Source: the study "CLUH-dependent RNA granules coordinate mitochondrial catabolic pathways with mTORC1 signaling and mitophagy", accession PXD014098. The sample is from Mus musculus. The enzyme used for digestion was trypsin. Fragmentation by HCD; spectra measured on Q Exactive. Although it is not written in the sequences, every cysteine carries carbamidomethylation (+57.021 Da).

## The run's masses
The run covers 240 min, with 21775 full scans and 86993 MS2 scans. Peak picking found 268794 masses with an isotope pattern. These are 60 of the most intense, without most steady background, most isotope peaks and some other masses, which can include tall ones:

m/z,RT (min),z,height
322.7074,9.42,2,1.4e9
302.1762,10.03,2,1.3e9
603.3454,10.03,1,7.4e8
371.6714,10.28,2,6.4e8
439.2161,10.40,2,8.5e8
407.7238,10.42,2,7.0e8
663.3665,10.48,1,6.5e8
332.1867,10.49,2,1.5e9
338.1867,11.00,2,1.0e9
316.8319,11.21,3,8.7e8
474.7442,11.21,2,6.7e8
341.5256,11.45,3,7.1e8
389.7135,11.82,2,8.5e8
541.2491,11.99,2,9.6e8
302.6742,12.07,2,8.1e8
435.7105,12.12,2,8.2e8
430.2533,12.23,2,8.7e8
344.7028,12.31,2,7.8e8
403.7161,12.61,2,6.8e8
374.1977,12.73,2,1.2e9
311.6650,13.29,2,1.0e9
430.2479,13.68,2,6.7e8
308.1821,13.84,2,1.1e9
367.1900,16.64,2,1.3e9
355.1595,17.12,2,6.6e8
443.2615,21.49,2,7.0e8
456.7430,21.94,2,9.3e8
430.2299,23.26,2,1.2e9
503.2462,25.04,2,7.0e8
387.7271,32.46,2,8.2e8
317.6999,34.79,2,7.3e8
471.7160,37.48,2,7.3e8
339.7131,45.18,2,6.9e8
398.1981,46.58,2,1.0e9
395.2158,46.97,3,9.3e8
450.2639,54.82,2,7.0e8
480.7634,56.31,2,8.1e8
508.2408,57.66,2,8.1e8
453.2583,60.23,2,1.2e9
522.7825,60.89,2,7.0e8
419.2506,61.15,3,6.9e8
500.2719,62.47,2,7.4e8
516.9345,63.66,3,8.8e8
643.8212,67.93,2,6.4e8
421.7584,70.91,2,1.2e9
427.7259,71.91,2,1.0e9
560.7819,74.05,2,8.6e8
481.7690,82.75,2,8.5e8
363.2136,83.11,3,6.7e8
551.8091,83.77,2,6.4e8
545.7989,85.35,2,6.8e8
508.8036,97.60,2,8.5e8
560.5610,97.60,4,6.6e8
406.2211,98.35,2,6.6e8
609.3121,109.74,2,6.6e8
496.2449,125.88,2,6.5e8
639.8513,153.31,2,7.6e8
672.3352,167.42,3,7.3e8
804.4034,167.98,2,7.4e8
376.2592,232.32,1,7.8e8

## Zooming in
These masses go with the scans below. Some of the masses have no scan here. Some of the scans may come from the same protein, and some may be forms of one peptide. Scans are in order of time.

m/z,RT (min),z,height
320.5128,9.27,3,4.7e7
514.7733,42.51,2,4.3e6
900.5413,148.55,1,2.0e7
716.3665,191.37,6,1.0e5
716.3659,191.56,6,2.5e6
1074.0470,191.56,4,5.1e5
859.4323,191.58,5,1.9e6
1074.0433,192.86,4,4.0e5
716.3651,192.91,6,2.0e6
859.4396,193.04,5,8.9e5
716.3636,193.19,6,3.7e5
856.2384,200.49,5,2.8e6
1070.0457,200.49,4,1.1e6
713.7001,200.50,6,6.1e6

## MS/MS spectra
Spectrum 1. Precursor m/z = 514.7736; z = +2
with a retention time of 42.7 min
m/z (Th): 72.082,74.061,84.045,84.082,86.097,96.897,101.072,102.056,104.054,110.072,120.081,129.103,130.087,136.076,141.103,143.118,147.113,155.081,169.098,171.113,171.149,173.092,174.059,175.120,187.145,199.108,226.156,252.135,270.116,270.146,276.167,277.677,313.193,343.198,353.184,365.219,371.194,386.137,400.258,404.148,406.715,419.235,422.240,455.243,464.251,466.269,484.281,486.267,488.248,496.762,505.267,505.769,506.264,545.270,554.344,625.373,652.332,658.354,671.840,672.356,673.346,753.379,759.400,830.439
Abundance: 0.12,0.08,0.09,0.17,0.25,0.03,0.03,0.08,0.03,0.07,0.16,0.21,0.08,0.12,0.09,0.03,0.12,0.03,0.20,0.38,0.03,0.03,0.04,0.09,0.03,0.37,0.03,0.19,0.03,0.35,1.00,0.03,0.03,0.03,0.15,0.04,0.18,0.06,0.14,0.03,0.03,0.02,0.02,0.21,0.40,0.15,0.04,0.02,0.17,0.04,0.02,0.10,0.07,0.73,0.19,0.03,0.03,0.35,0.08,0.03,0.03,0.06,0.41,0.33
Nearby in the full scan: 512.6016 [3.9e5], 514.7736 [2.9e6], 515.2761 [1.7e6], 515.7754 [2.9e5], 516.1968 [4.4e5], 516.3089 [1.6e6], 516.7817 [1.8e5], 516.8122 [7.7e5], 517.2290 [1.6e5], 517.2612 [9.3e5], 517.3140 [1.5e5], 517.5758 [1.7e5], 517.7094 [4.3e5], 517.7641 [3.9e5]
Interpretation: TPATLGPN[Deamidated]TR, probability 0.99
Source protein: UDP-glucuronosyltransferase (Ugt2b36, Q3UEP4)
Peak labels: y1 +R = 175.120 | y2 +T = 276.167 | y4 +PN[Deamidated] = 488.248 | y5 +G = 545.270 | y6 +L = 658.354 | y7 +T = 759.400 | y8 +A = 830.439 | y9^2 +P = 464.251 | b2 +TP = 199.108 | b3 +A = 270.146 | b4 +T = 371.194 | b5 +L = 484.281 | b8 +GPN[Deamidated] = 753.379 | y8-H2O^2 = 406.715 | y9-H2O^2 = 455.243 | b3-H2O = 252.135 | b4-H2O = 353.184 | b5-H2O = 466.269 | a1 = 74.061 | a2 = 171.113 | a4 = 343.198 | precursor-H2O^2 = 505.769 | precursor-NH3^2 = 506.264 | int PA-CO = 141.103 | int GP = 155.081 | int PA = 169.098 | int AT = 173.092 | Imm-L/I = 86.097

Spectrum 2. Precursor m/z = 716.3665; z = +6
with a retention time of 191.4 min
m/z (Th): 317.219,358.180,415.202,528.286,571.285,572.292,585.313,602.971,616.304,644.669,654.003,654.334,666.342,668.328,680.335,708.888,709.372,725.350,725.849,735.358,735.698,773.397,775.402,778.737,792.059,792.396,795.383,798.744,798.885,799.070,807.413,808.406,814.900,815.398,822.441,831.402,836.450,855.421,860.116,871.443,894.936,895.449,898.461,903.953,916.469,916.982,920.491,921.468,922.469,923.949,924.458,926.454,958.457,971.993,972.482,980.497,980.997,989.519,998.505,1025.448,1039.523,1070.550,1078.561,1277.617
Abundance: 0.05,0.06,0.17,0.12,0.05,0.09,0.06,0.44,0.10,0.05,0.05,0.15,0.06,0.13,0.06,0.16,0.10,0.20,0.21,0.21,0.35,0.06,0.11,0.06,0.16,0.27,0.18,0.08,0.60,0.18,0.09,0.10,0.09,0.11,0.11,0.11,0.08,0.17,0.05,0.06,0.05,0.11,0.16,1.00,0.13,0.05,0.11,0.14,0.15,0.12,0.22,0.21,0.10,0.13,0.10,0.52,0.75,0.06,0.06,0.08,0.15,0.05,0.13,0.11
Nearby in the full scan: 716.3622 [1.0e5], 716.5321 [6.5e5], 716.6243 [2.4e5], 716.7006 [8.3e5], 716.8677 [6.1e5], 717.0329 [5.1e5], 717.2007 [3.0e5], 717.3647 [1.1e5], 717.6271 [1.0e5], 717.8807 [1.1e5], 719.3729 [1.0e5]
Interpretation: AFITHGGANGLYEAIHHGIPM[Oxidation]IGIPLFGEQHDNIAHMVAK, probability 0.90
Source protein: UDP-glucuronosyltransferase (Ugt2b36, Q3UEP4)
Peak labels: y3 +VAK = 317.219 | y5 +HM = 585.313 | y9 = 998.505 | y13^2 = 725.350 | y14^2 +F = 798.885 | y15^2 +L = 855.421 | y16^2 +P = 903.953 | y16^3 = 602.971 | y21^3 = 778.737 | b10 = 926.454 | b11 +L = 1039.523 | b17^2 = 895.449 | b18^2 +G = 923.949 | b18^3 = 616.304 | b19^2 +I = 980.497 | b19^3 = 654.003 | b21^3 +PM[Oxidation] = 735.358 | b23^3 +IG = 792.059 | y16-H2O^2 = 894.936 | b7-H2O = 666.342 | b19-NH3^2 = 971.993 | int IPM[Oxidation] = 358.180 | int GIPM[Oxidation] = 415.202 | int PM[Oxidation]IGI = 528.286 | y13^2 M+1 = 725.849 | b21^3 M+1 = 735.698 | b23^3 M+1 = 792.396 | b18^2 M+1 = 924.458 | b19^2 M+1 = 980.997

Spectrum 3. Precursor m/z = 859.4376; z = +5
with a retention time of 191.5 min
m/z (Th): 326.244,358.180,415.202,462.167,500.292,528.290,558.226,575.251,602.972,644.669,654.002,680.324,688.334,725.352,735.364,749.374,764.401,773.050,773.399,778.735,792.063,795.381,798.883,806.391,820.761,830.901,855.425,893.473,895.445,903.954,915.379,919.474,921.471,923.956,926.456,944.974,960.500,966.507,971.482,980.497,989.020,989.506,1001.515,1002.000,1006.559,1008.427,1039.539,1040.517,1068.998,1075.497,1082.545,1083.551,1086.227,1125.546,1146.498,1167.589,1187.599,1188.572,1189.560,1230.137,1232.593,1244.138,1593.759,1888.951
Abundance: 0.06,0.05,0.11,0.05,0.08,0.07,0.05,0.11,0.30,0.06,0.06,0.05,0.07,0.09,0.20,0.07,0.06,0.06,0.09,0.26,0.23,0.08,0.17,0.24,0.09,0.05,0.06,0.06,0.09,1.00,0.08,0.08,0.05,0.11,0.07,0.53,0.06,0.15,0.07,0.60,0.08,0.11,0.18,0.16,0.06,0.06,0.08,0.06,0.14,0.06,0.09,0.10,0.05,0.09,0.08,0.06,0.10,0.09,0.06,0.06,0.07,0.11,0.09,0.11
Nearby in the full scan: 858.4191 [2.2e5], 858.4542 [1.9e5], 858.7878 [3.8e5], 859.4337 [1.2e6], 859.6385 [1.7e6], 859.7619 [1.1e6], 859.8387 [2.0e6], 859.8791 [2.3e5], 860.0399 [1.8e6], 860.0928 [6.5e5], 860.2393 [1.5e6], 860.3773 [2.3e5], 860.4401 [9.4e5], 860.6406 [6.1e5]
The same neutral mass as scan 2, at another charge and at about the same time. The peaks in common include scan 2's b21^3, b23^3, y13^2, y14^2, y15^2, y16^2, y16^3 and y21^3.
Interpretation: AFITHGGANGLYEAIHHGIPM[Oxidation]IGIPLFGEQHDNIAHMVAK, probability 0.90
Source protein: UDP-glucuronosyltransferase (Ugt2b36, Q3UEP4)
Peak labels: y13^2 = 725.352 | y14^2 +F = 798.883 | y15^2 +L = 855.425 | y16^2 +P = 903.954 | y16^3 = 602.972 | y17^2 +I = 960.500 | y18^2 +G = 989.020 | y21^2 +PM[Oxidation]I = 1167.589 | y21^3 = 778.735 | b10 = 926.456 | b11 +L = 1039.539 | b17^2 = 895.445 | b18^2 +G = 923.956 | b19^2 +I = 980.497 | b19^3 = 654.002 | b21^3 +PM[Oxidation] = 735.364 | b22^3 +I = 773.050 | b23^2 +G = 1187.599 | b23^3 = 792.063 | b24^2 +I = 1244.138 | y12-NH3^2 = 688.334 | b15-H2O^2 = 749.374 | b19-H2O^2 = 971.482 | int IPM[Oxidation] = 358.180 | int GIPM[Oxidation] = 415.202 | int PM[Oxidation]IGI = 528.290

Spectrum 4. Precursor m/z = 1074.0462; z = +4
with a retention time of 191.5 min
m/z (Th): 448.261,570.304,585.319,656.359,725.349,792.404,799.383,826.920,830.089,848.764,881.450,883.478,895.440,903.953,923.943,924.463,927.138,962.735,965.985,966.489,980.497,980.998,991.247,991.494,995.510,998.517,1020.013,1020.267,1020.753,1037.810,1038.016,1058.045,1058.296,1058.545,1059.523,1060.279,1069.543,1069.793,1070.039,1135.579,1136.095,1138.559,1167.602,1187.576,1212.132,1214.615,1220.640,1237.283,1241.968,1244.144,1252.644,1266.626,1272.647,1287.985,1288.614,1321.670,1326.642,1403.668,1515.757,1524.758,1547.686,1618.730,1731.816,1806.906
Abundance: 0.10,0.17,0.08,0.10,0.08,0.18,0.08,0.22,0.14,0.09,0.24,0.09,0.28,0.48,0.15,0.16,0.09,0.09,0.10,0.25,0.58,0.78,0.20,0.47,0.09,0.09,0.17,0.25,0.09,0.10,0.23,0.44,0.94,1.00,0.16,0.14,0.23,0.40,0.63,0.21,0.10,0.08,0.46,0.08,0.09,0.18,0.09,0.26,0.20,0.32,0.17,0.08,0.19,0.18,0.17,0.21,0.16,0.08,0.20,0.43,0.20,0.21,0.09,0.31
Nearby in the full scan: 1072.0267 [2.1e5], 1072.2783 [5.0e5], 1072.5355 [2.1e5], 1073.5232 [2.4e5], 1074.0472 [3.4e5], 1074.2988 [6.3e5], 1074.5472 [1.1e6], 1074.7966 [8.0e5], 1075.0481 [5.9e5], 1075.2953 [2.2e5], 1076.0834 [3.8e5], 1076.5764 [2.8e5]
The same neutral mass as scan 2, in a different charge state and at about the same time. Shared peaks include scan 2's b17^2, b18^2, b19^2, y5, y9, y13^2 and y16^2.
Interpretation: AFITHGGANGLYEAIHHGIPM[Oxidation]IGIPLFGEQHDNIAHMVAK, probability 0.90
Source protein: UDP-glucuronosyltransferase (Ugt2b36, Q3UEP4)
Peak labels: y4 = 448.261 | y5 +H = 585.319 | y6 +A = 656.359 | y8 +NI = 883.478 | y9 +D = 998.517 | y10 +H = 1135.579 | y13^2 +GEQ = 725.349 | y16 +PLF = 1806.906 | y16^2 = 903.953 | y21^2 = 1167.602 | y23^2 +GI = 1252.644 | y35^3 = 1241.968 | y37^4 +TH = 991.247 | b5 = 570.304 | b15 = 1515.757 | b16^2 +H = 826.920 | b17^2 +H = 895.440 | b18^2 +G = 923.943 | b19^2 +I = 980.497 | b23^2 = 1187.576 | b24^2 +I = 1244.144 | y23-CH4SO^2 = 1220.640 | b20-H2O^2 = 1020.013 | precursor-CH4SO^4 = 1058.045 | precursor-H2O^4 = 1069.543 | precursor-NH3^4 = 1069.793 | b19^2 M+1 = 980.998 | y37^4 M+1 = 991.494 | precursor-CH4SO^4 M+1 = 1058.296 | precursor-CH4SO^4 M+2 = 1058.545 | precursor-NH3^4 M+1 = 1070.039

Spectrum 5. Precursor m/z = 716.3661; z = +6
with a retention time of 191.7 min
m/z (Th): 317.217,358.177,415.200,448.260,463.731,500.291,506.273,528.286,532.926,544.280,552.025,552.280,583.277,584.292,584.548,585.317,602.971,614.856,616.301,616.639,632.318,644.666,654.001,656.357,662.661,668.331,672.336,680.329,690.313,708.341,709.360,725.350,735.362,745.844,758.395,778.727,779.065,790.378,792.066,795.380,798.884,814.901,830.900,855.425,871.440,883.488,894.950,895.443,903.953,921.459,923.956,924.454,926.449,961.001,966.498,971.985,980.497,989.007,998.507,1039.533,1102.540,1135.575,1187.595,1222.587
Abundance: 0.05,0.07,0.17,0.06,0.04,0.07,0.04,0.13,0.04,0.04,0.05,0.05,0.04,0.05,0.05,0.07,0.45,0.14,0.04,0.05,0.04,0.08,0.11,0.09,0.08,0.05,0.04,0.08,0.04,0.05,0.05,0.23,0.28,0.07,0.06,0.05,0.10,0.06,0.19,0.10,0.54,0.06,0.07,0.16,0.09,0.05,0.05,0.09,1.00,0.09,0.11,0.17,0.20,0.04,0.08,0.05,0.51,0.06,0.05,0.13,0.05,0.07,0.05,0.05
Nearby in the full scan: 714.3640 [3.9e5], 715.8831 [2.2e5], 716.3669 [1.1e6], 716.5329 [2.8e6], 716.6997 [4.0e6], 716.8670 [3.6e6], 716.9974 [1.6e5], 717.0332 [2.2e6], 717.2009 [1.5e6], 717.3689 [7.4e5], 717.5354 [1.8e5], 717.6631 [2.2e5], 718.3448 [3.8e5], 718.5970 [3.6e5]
The same neutral mass as scan 3, in a different charge state and at about the same time. Shared peaks include scan 3's b23^3, y13^2, y14^2, y15^2, y16^2, y16^3, y18^2 and y21^3.
Interpretation: AFITHGGANGLYEAIHHGIPM[Oxidation]IGIPLFGEQHDNIAHMVAK, probability 0.99
Source protein: UDP-glucuronosyltransferase (Ugt2b36, Q3UEP4)
Peak labels: y3 +VAK = 317.217 | y4 +M = 448.260 | y5 +H = 585.317 | y6 +A = 656.357 | y8 +NI = 883.488 | y9 +D = 998.507 | y10 +H = 1135.575 | y11^2 +Q = 632.318 | y13^2 +GE = 725.350 | y14^2 +F = 798.884 | y14^3 = 532.926 | y15^2 +L = 855.425 | y16^2 +P = 903.953 | y16^3 = 602.971 | y18^2 +GI = 989.007 | y21^3 +PM[Oxidation]I = 778.727 | b10 = 926.449 | b10^2 = 463.731 | b11 +L = 1039.533 | b17^2 = 895.443 | b18^2 +G = 923.956 | b18^3 = 616.301 | b19^2 +I = 980.497 | b19^3 = 654.001 | b21^2 +PM[Oxidation] = 1102.540 | b21^3 = 735.362 | b23^2 +IG = 1187.595 | b23^3 = 792.066 | y14-NH3^2 = 790.378 | y16-H2O^2 = 894.950 | b19-NH3^2 = 971.985 | int GIPM[Oxidation] = 415.200 | int PM[Oxidation]IGI = 528.286 | int PLFGE = 544.280 | int PLFGEQ = 672.336 | b18^3 M+1 = 616.639 | y21^3 M+1 = 779.065 | b18^2 M+1 = 924.454

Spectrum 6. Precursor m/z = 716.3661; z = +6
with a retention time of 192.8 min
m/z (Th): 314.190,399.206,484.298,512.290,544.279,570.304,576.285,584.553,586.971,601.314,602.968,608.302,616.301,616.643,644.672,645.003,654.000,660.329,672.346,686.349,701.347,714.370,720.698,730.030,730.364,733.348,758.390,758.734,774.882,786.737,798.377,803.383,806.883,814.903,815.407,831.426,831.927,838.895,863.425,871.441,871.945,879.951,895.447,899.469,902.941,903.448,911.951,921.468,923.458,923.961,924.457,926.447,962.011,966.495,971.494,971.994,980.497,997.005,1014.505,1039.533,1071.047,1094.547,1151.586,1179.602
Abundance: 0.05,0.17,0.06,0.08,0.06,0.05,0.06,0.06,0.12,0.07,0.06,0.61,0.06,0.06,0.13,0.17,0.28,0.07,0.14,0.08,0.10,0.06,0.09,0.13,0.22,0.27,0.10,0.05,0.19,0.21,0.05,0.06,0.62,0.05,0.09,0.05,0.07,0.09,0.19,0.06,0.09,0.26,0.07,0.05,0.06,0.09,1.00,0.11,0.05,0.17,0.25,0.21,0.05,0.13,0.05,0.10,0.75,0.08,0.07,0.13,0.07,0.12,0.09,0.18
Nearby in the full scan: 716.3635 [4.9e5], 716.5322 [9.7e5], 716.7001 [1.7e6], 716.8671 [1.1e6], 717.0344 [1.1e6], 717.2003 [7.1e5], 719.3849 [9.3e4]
The same precursor as scan 5. A modification may sit on another residue here, which would move the fragments between the two sites. Shared peaks include that scan's b10, b11, b17^2, b18^2, b18^3, b19^2 and b19^3.
Interpretation: AFITHGGANGLYEAIHHGIPMIGIPLFGEQHDNIAHM[Oxidation]VAK, probability 0.99
Source protein: UDP-glucuronosyltransferase (Ugt2b36, Q3UEP4)
Peak labels: y5 = 601.314 | y6 +A = 672.346 | y8 +NI = 899.469 | y9 +D = 1014.505 | y10^2 +H = 576.285 | y13^2 +GEQ = 733.348 | y14^2 +F = 806.883 | y15^2 +L = 863.425 | y16^2 +P = 911.951 | y16^3 = 608.302 | y18^2 +GI = 997.005 | b5 = 570.304 | b10 = 926.447 | b11 +L = 1039.533 | b15^2 = 758.390 | b17^2 +HH = 895.447 | b18^2 +G = 923.961 | b18^3 = 616.301 | b19^2 +I = 980.497 | b19^3 = 654.000 | b20^3 +P = 686.349 | b21^2 +M = 1094.547 | b21^3 = 730.030 | b23^2 +IG = 1179.602 | b23^3 = 786.737 | y13-CH4SO^2 = 701.347 | y14-CH4SO^2 = 774.882 | y14-NH3^2 = 798.377 | y15-CH4SO^2 = 831.426 | y16-CH4SO^2 = 879.951 | y16-H2O^2 = 902.941 | y16-NH3^2 = 903.448 | b3-H2O = 314.190 | b19-H2O^2 = 971.494 | b19-NH3^2 = 971.994 | int GIPM = 399.206 | int PMIGI = 512.290 | int PLFGE = 544.279 | b21^3 M+1 = 730.364 | y15-CH4SO^2 M+1 = 831.927 | b18^2 M+1 = 924.457

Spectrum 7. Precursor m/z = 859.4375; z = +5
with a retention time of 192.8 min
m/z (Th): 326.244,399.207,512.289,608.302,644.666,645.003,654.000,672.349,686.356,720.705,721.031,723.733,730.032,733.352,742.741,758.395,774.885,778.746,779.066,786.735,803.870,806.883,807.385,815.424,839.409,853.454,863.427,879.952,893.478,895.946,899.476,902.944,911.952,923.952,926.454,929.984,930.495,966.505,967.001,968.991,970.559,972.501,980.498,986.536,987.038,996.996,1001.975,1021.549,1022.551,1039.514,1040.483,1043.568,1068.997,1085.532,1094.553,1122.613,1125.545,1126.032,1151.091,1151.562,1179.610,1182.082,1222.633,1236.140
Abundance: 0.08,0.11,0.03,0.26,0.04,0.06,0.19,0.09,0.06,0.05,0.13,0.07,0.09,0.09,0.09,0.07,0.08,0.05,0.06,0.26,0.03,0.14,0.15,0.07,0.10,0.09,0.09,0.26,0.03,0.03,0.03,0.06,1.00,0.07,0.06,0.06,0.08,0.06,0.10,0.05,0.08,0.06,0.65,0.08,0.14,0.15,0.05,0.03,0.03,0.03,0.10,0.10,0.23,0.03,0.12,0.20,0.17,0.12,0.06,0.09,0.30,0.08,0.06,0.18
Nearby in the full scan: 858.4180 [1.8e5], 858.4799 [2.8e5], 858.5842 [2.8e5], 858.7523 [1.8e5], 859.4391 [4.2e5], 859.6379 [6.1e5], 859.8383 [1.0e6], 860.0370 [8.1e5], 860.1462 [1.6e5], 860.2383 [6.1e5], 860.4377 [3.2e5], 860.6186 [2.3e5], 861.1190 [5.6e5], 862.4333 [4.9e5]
Same precursor as scan 3. A modification may sit on another residue here, which would move the fragments between the two sites. Recurring here: that scan's b10, b18^2, b19^2 and b19^3.
Interpretation: AFITHGGANGLYEAIHHGIPMIGIPLFGEQHDNIAHM[Oxidation]VAK, probability 0.90
Source protein: UDP-glucuronosyltransferase (Ugt2b36, Q3UEP4)
Peak labels: y6 = 672.349 | y8 +NI = 899.476 | y10 +HD = 1151.562 | y13^2 +GEQ = 733.352 | y14^2 +F = 806.883 | y15^2 +L = 863.427 | y16^2 +P = 911.952 | y16^3 = 608.302 | y18^2 +GI = 996.996 | y29^3 = 1085.532 | b10 = 926.454 | b11 +L = 1039.514 | b15^2 = 758.395 | b18^2 +HHG = 923.952 | b19^2 +I = 980.498 | b19^3 = 654.000 | b20^3 +P = 686.356 | b21^2 +M = 1094.553 | b21^3 = 730.032 | b22^2 +I = 1151.091 | b23^2 +G = 1179.610 | b23^3 = 786.735 | b24^2 +I = 1236.140 | y14-CH4SO^2 = 774.885 | y16-CH4SO^2 = 879.952 | y16-H2O^2 = 902.944 | int GIPM = 399.207 | int PMIGI = 512.289 | y14^2 M+1 = 807.385

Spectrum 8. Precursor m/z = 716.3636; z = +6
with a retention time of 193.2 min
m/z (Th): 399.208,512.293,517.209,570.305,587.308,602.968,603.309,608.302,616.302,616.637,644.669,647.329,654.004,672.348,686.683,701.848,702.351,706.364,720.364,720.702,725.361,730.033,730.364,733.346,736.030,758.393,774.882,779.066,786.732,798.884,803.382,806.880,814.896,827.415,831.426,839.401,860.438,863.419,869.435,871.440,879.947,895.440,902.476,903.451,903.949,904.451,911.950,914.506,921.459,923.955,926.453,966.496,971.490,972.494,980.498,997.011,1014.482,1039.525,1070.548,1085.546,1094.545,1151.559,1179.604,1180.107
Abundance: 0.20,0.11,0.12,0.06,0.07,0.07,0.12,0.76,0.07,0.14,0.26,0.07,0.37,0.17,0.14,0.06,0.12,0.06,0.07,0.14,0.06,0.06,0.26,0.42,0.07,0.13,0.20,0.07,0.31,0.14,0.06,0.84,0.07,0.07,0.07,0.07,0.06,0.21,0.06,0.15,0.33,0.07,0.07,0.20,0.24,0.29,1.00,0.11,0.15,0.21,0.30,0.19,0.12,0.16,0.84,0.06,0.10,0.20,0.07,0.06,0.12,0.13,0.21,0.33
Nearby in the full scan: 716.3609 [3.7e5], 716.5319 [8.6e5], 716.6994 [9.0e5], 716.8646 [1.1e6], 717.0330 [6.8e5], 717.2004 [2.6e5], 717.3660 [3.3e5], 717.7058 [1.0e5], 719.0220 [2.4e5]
The same neutral mass as scan 7, in a different charge state and at about the same time. Shared peaks include scan 7's y10, y13^2, y14^2, y15^2, y16^2, y16^3, y18^2 and y29^3.
Interpretation: AFITHGGANGLYEAIHHGIPMIGIPLFGEQHDNIAHM[Oxidation]VAK, probability 0.90
Source protein: UDP-glucuronosyltransferase (Ugt2b36, Q3UEP4)
Peak labels: y6 = 672.348 | y10 = 1151.559 | y13^2 +GEQ = 733.346 | y14^2 +F = 806.880 | y15^2 +L = 863.419 | y16^2 +P = 911.950 | y16^3 = 608.302 | y18^2 +GI = 997.011 | y29^3 = 1085.546 | b5 = 570.305 | b9 = 869.435 | b10 +G = 926.453 | b11 +L = 1039.525 | b14^2 +YEA = 701.848 | b15^2 +I = 758.393 | b17^2 +HH = 895.440 | b18^2 +G = 923.955 | b18^3 = 616.302 | b19^2 +I = 980.498 | b19^3 = 654.004 | b21^2 +PM = 1094.545 | b21^3 = 730.033 | b23^2 +IG = 1179.604 | b23^3 = 786.732 | y14-CH4SO^2 = 774.882 | y15-CH4SO^2 = 831.426 | y16-CH4SO^2 = 879.947 | y16-NH3^2 = 903.451 | b19-H2O^2 = 971.490 | int GIPM = 399.208 | int PMIGI = 512.293 | b18^3 M+1 = 616.637 | y16-NH3^2 M+1 = 903.949 | y16-NH3^2 M+2 = 904.451 | b23^2 M+1 = 1180.107

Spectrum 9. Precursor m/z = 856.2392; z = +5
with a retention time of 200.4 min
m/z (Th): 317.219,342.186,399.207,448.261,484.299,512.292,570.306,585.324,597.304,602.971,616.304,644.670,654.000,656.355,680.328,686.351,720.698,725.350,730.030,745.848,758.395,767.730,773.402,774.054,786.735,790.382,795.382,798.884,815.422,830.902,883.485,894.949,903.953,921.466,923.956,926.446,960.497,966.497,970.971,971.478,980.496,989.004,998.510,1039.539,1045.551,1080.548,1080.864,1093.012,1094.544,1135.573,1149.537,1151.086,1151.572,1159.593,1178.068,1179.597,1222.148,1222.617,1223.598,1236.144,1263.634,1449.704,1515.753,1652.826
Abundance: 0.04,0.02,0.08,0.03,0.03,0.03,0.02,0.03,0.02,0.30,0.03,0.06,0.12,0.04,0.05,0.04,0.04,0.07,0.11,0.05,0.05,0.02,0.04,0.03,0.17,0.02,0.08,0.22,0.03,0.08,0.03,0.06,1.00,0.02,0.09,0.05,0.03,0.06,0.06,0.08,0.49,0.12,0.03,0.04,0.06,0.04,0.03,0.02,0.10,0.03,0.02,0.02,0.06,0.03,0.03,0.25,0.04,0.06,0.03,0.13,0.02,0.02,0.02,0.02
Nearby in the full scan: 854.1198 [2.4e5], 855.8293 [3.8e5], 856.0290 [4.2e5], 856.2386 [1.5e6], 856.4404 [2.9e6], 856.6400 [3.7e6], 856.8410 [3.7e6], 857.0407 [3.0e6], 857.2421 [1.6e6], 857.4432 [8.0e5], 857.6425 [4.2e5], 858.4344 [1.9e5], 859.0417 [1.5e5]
Against scan 8, this peptide measures about 15.98 Da lighter. The peaks in common include scan 8's b18^2, b18^3, b19^2, b19^3, b21^2, b21^3, b23^2 and b23^3. Moved by the same mass, divided by the ion's charge: that scan's y6 to 656.355, y10 to 1135.573, y13^2 to 725.350, y14^2 to 798.884, y16^2 to 903.953.
Interpretation: AFITHGGANGLYEAIHHGIPMIGIPLFGEQHDNIAHMVAK, probability 0.99
Source protein: UDP-glucuronosyltransferase (Ugt2b36, Q3UEP4)
Peak labels: y3 +VAK = 317.219 | y4 +M = 448.261 | y5 +H = 585.324 | y6 +A = 656.355 | y8 +NI = 883.485 | y9 +D = 998.510 | y10 +H = 1135.573 | y11 +Q = 1263.634 | y13 +GE = 1449.704 | y13^2 = 725.350 | y14^2 +F = 798.884 | y16^2 +PL = 903.953 | y16^3 = 602.971 | y17^2 +I = 960.497 | y18^2 +G = 989.004 | y19^2 +I = 1045.551 | y21^2 +PM = 1159.593 | y21^3 = 773.402 | y25^3 = 921.466 | b5 = 570.306 | b10 = 926.446 | b11 +L = 1039.539 | b15 = 1515.753 | b15^2 = 758.395 | b16 +H = 1652.826 | b17^3 +H = 597.304 | b18^2 +G = 923.956 | b18^3 = 616.304 | b19^2 +I = 980.496 | b19^3 = 654.000 | b20^3 +P = 686.351 | b21^2 +M = 1094.544 | b21^3 = 730.030 | b22^2 +I = 1151.086 | b22^3 = 767.730 | b23^2 +G = 1179.597 | b23^3 = 786.735 | b24^2 +I = 1236.144 | y14-NH3^2 = 790.382 | y16-H2O^2 = 894.949 | int IPM = 342.186 | int GIPM = 399.207 | int PMIGI = 512.292

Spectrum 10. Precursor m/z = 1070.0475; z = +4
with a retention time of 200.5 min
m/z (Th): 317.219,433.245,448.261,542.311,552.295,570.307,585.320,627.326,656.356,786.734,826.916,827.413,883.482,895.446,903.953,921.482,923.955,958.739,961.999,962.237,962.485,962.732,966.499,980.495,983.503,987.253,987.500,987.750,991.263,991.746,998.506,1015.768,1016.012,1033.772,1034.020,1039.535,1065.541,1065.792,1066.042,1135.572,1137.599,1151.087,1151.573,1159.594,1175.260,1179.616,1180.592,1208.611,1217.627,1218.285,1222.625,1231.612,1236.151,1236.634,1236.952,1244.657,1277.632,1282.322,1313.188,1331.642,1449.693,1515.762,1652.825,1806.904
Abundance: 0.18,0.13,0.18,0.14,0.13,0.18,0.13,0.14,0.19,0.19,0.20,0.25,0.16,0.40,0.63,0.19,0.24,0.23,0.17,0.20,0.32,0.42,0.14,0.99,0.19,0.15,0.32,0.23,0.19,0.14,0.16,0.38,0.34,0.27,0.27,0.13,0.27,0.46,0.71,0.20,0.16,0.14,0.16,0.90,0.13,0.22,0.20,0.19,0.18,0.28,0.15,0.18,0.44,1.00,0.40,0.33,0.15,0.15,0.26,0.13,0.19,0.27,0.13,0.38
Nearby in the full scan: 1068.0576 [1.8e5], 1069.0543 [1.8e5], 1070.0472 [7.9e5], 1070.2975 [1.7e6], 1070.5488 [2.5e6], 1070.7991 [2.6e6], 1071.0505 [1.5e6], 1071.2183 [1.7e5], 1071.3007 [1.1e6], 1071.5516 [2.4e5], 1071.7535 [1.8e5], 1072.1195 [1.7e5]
The same neutral mass as scan 9, in a different charge state and at about the same time. Recurring here: that scan's y6, y8, y9, y10, y13, y16^2, y21^2 and y25^3.
Interpretation: AFITHGGANGLYEAIHHGIPMIGIPLFGEQHDNIAHMVAK, probability 0.99
Source protein: UDP-glucuronosyltransferase (Ugt2b36, Q3UEP4)
Peak labels: y3 +VAK = 317.219 | y4 +M = 448.261 | y5 +H = 585.320 | y6 +A = 656.356 | y8 +NI = 883.482 | y9 +D = 998.506 | y10 +H = 1135.572 | y13 +GEQ = 1449.693 | y16 +PLF = 1806.904 | y16^2 = 903.953 | y21^2 = 1159.594 | y23^2 +GI = 1244.657 | y24^2 +H = 1313.188 | y25^3 +H = 921.482 | y34^3 = 1217.627 | y35^3 +G = 1236.634 | y36^3 +H = 1282.322 | y37^4 +T = 987.253 | b4 = 433.245 | b5 +H = 570.307 | b6 +G = 627.326 | b11 = 1039.535 | b13 +YE = 1331.642 | b15 +AI = 1515.762 | b16 +H = 1652.825 | b16^2 = 826.916 | b17^2 +H = 895.446 | b18^2 +G = 923.955 | b19^2 +I = 980.495 | b22^2 +PMI = 1151.087 | b23^3 +G = 786.734 | b24^2 +I = 1236.151 | b35^3 = 1231.612 | b5-H2O = 552.295 | a5 = 542.311 | precursor-H2O^4 = 1065.541 | precursor-NH3^4 = 1065.792 | b16^2 M+1 = 827.413 | y37^4 M+1 = 987.500 | y37^4 M+2 = 987.750 | precursor-NH3^4 M+1 = 1066.042

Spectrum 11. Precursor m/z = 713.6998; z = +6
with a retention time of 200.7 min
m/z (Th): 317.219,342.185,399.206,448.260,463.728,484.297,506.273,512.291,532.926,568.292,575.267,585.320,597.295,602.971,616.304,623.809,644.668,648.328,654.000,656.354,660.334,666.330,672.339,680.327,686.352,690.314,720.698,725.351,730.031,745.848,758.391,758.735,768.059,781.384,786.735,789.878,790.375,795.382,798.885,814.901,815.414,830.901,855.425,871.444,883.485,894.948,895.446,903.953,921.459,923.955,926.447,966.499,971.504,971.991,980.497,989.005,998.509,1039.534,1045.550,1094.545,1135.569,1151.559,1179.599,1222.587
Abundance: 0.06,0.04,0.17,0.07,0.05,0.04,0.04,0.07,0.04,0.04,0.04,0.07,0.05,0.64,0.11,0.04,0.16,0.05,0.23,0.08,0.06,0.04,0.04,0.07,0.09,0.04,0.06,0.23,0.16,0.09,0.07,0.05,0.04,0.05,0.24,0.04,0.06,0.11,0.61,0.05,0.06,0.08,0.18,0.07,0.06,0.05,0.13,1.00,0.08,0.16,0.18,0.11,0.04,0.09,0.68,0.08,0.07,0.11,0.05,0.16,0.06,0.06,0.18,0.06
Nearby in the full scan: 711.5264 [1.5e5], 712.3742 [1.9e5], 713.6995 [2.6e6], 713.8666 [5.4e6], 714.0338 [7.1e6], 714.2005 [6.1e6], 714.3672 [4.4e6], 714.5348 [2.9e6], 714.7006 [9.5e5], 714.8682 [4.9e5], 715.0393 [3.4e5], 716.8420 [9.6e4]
Same neutral mass as scan 9, in a different charge state and at about the same time. Shared peaks include scan 9's y9, y10, y13^2, y14^2, y16^2, y16^3, y18^2 and y19^2.
Interpretation: AFITHGGANGLYEAIHHGIPMIGIPLFGEQHDNIAHMVAK, probability 0.99
Source protein: UDP-glucuronosyltransferase (Ugt2b36, Q3UEP4)
Peak labels: y3 +VAK = 317.219 | y4 +M = 448.260 | y5 +H = 585.320 | y6 +A = 656.354 | y8 +NI = 883.485 | y9 +D = 998.509 | y10 +H = 1135.569 | y10^2 = 568.292 | y13^2 +GEQ = 725.351 | y14^2 +F = 798.885 | y14^3 = 532.926 | y15^2 +L = 855.425 | y16^2 +P = 903.953 | y16^3 = 602.971 | y18^2 +GI = 989.005 | y19^2 +I = 1045.550 | b10 = 926.447 | b10^2 = 463.728 | b11 +L = 1039.534 | b13^2 +YE = 666.330 | b15^2 +AI = 758.391 | b17^2 +HH = 895.446 | b17^3 = 597.295 | b18^2 +G = 923.955 | b18^3 = 616.304 | b19^2 +I = 980.497 | b19^3 = 654.000 | b20^3 +P = 686.352 | b21^2 +M = 1094.545 | b21^3 = 730.031 | b23^2 +IG = 1179.599 | b23^3 = 786.735 | y11-NH3^2 = 623.809 | y14-H2O^2 = 789.878 | y14-NH3^2 = 790.375 | y16-H2O^2 = 894.948 | b19-NH3^2 = 971.991 | int IPM = 342.185 | int GIPM = 399.206 | int PMIGI = 512.291 | int PLFGEQ = 672.339

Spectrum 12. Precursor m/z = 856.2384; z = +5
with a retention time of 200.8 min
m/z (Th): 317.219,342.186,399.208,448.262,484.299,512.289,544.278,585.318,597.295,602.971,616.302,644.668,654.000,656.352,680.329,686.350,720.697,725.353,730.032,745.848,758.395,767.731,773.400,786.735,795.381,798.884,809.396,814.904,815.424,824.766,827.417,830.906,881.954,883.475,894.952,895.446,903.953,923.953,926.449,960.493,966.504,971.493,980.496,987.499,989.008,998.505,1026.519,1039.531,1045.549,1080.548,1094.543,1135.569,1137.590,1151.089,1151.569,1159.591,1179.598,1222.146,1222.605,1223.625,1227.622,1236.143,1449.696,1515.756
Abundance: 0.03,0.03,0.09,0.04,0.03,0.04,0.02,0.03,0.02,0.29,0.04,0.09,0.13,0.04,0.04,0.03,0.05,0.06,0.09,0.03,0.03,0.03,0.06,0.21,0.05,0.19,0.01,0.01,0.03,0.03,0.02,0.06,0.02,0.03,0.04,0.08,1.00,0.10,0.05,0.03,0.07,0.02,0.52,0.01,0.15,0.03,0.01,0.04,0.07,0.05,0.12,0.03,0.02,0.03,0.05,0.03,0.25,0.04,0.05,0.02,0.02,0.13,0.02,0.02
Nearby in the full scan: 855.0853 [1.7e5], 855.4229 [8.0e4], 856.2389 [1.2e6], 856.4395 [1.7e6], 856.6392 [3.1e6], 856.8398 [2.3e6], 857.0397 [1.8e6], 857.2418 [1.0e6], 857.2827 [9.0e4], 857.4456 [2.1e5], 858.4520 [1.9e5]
Same neutral mass as scan 11, at another charge and at about the same time. Shared peaks include scan 11's y9, y10, y13^2, y14^2, y16^2, y16^3, y18^2 and y19^2.
Interpretation: AFITHGGANGLYEAIHHGIPMIGIPLFGEQHDNIAHMVAK, probability 0.99
Source protein: UDP-glucuronosyltransferase (Ugt2b36, Q3UEP4)
Peak labels: y3 +VAK = 317.219 | y4 +M = 448.262 | y5 +H = 585.318 | y6 +A = 656.352 | y8 +NI = 883.475 | y9 +D = 998.505 | y10 +H = 1135.569 | y13 +GEQ = 1449.696 | y13^2 = 725.353 | y14^2 +F = 798.884 | y16^2 +PL = 903.953 | y16^3 = 602.971 | y17^2 +I = 960.493 | y18^2 +G = 989.008 | y19^2 +I = 1045.549 | y21^2 +PM = 1159.591 | y21^3 = 773.400 | b10 = 926.449 | b11 +L = 1039.531 | b15 = 1515.756 | b15^2 = 758.395 | b17^2 +HH = 895.446 | b17^3 = 597.295 | b18^2 +G = 923.953 | b18^3 = 616.302 | b19^2 +I = 980.496 | b19^3 = 654.000 | b20^3 +P = 686.350 | b21^2 +M = 1094.543 | b21^3 = 730.032 | b22^2 +I = 1151.089 | b22^3 = 767.731 | b23^2 +G = 1179.598 | b23^3 = 786.735 | b24^2 +I = 1236.143 | y16-H2O^2 = 894.952 | b19-H2O^2 = 971.493 | b24-NH3^2 = 1227.622 | int IPM = 342.186 | int GIPM = 399.208 | int PMIGI = 512.289 | int PLFGE = 544.278

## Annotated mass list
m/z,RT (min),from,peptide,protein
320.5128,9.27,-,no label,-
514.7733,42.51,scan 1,TPATLGPN[Deamidated]TR,Ugt2b36
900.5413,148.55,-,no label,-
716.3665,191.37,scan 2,AFITHGGANGLYEAIHHGIPM[Oxidation]IGIPLFGEQHDNIAHMVAK,Ugt2b36
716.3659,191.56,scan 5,AFITHGGANGLYEAIHHGIPM[Oxidation]IGIPLFGEQHDNIAHMVAK,Ugt2b36
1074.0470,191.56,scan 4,AFITHGGANGLYEAIHHGIPM[Oxidation]IGIPLFGEQHDNIAHMVAK,Ugt2b36
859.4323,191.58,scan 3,AFITHGGANGLYEAIHHGIPM[Oxidation]IGIPLFGEQHDNIAHMVAK,Ugt2b36
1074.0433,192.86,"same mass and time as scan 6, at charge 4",AFITHGGANGLYEAIHHGIPMIGIPLFGEQHDNIAHM[Oxidation]VAK,Ugt2b36
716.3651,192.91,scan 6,AFITHGGANGLYEAIHHGIPMIGIPLFGEQHDNIAHM[Oxidation]VAK,Ugt2b36
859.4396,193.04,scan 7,AFITHGGANGLYEAIHHGIPMIGIPLFGEQHDNIAHM[Oxidation]VAK,Ugt2b36
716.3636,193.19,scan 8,AFITHGGANGLYEAIHHGIPMIGIPLFGEQHDNIAHM[Oxidation]VAK,Ugt2b36
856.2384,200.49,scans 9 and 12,AFITHGGANGLYEAIHHGIPMIGIPLFGEQHDNIAHMVAK,Ugt2b36
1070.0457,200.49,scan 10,AFITHGGANGLYEAIHHGIPMIGIPLFGEQHDNIAHMVAK,Ugt2b36
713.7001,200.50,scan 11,AFITHGGANGLYEAIHHGIPMIGIPLFGEQHDNIAHMVAK,Ugt2b36

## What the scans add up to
- Scans 1, 2, 3, 4, 5, 6, 7, 8, 9, 10, 11 and 12: 2 peptides of UDP-glucuronosyltransferase (Ugt2b36, Q3UEP4). These scans cover residues 344-353 and 371-410 of its 530 residues.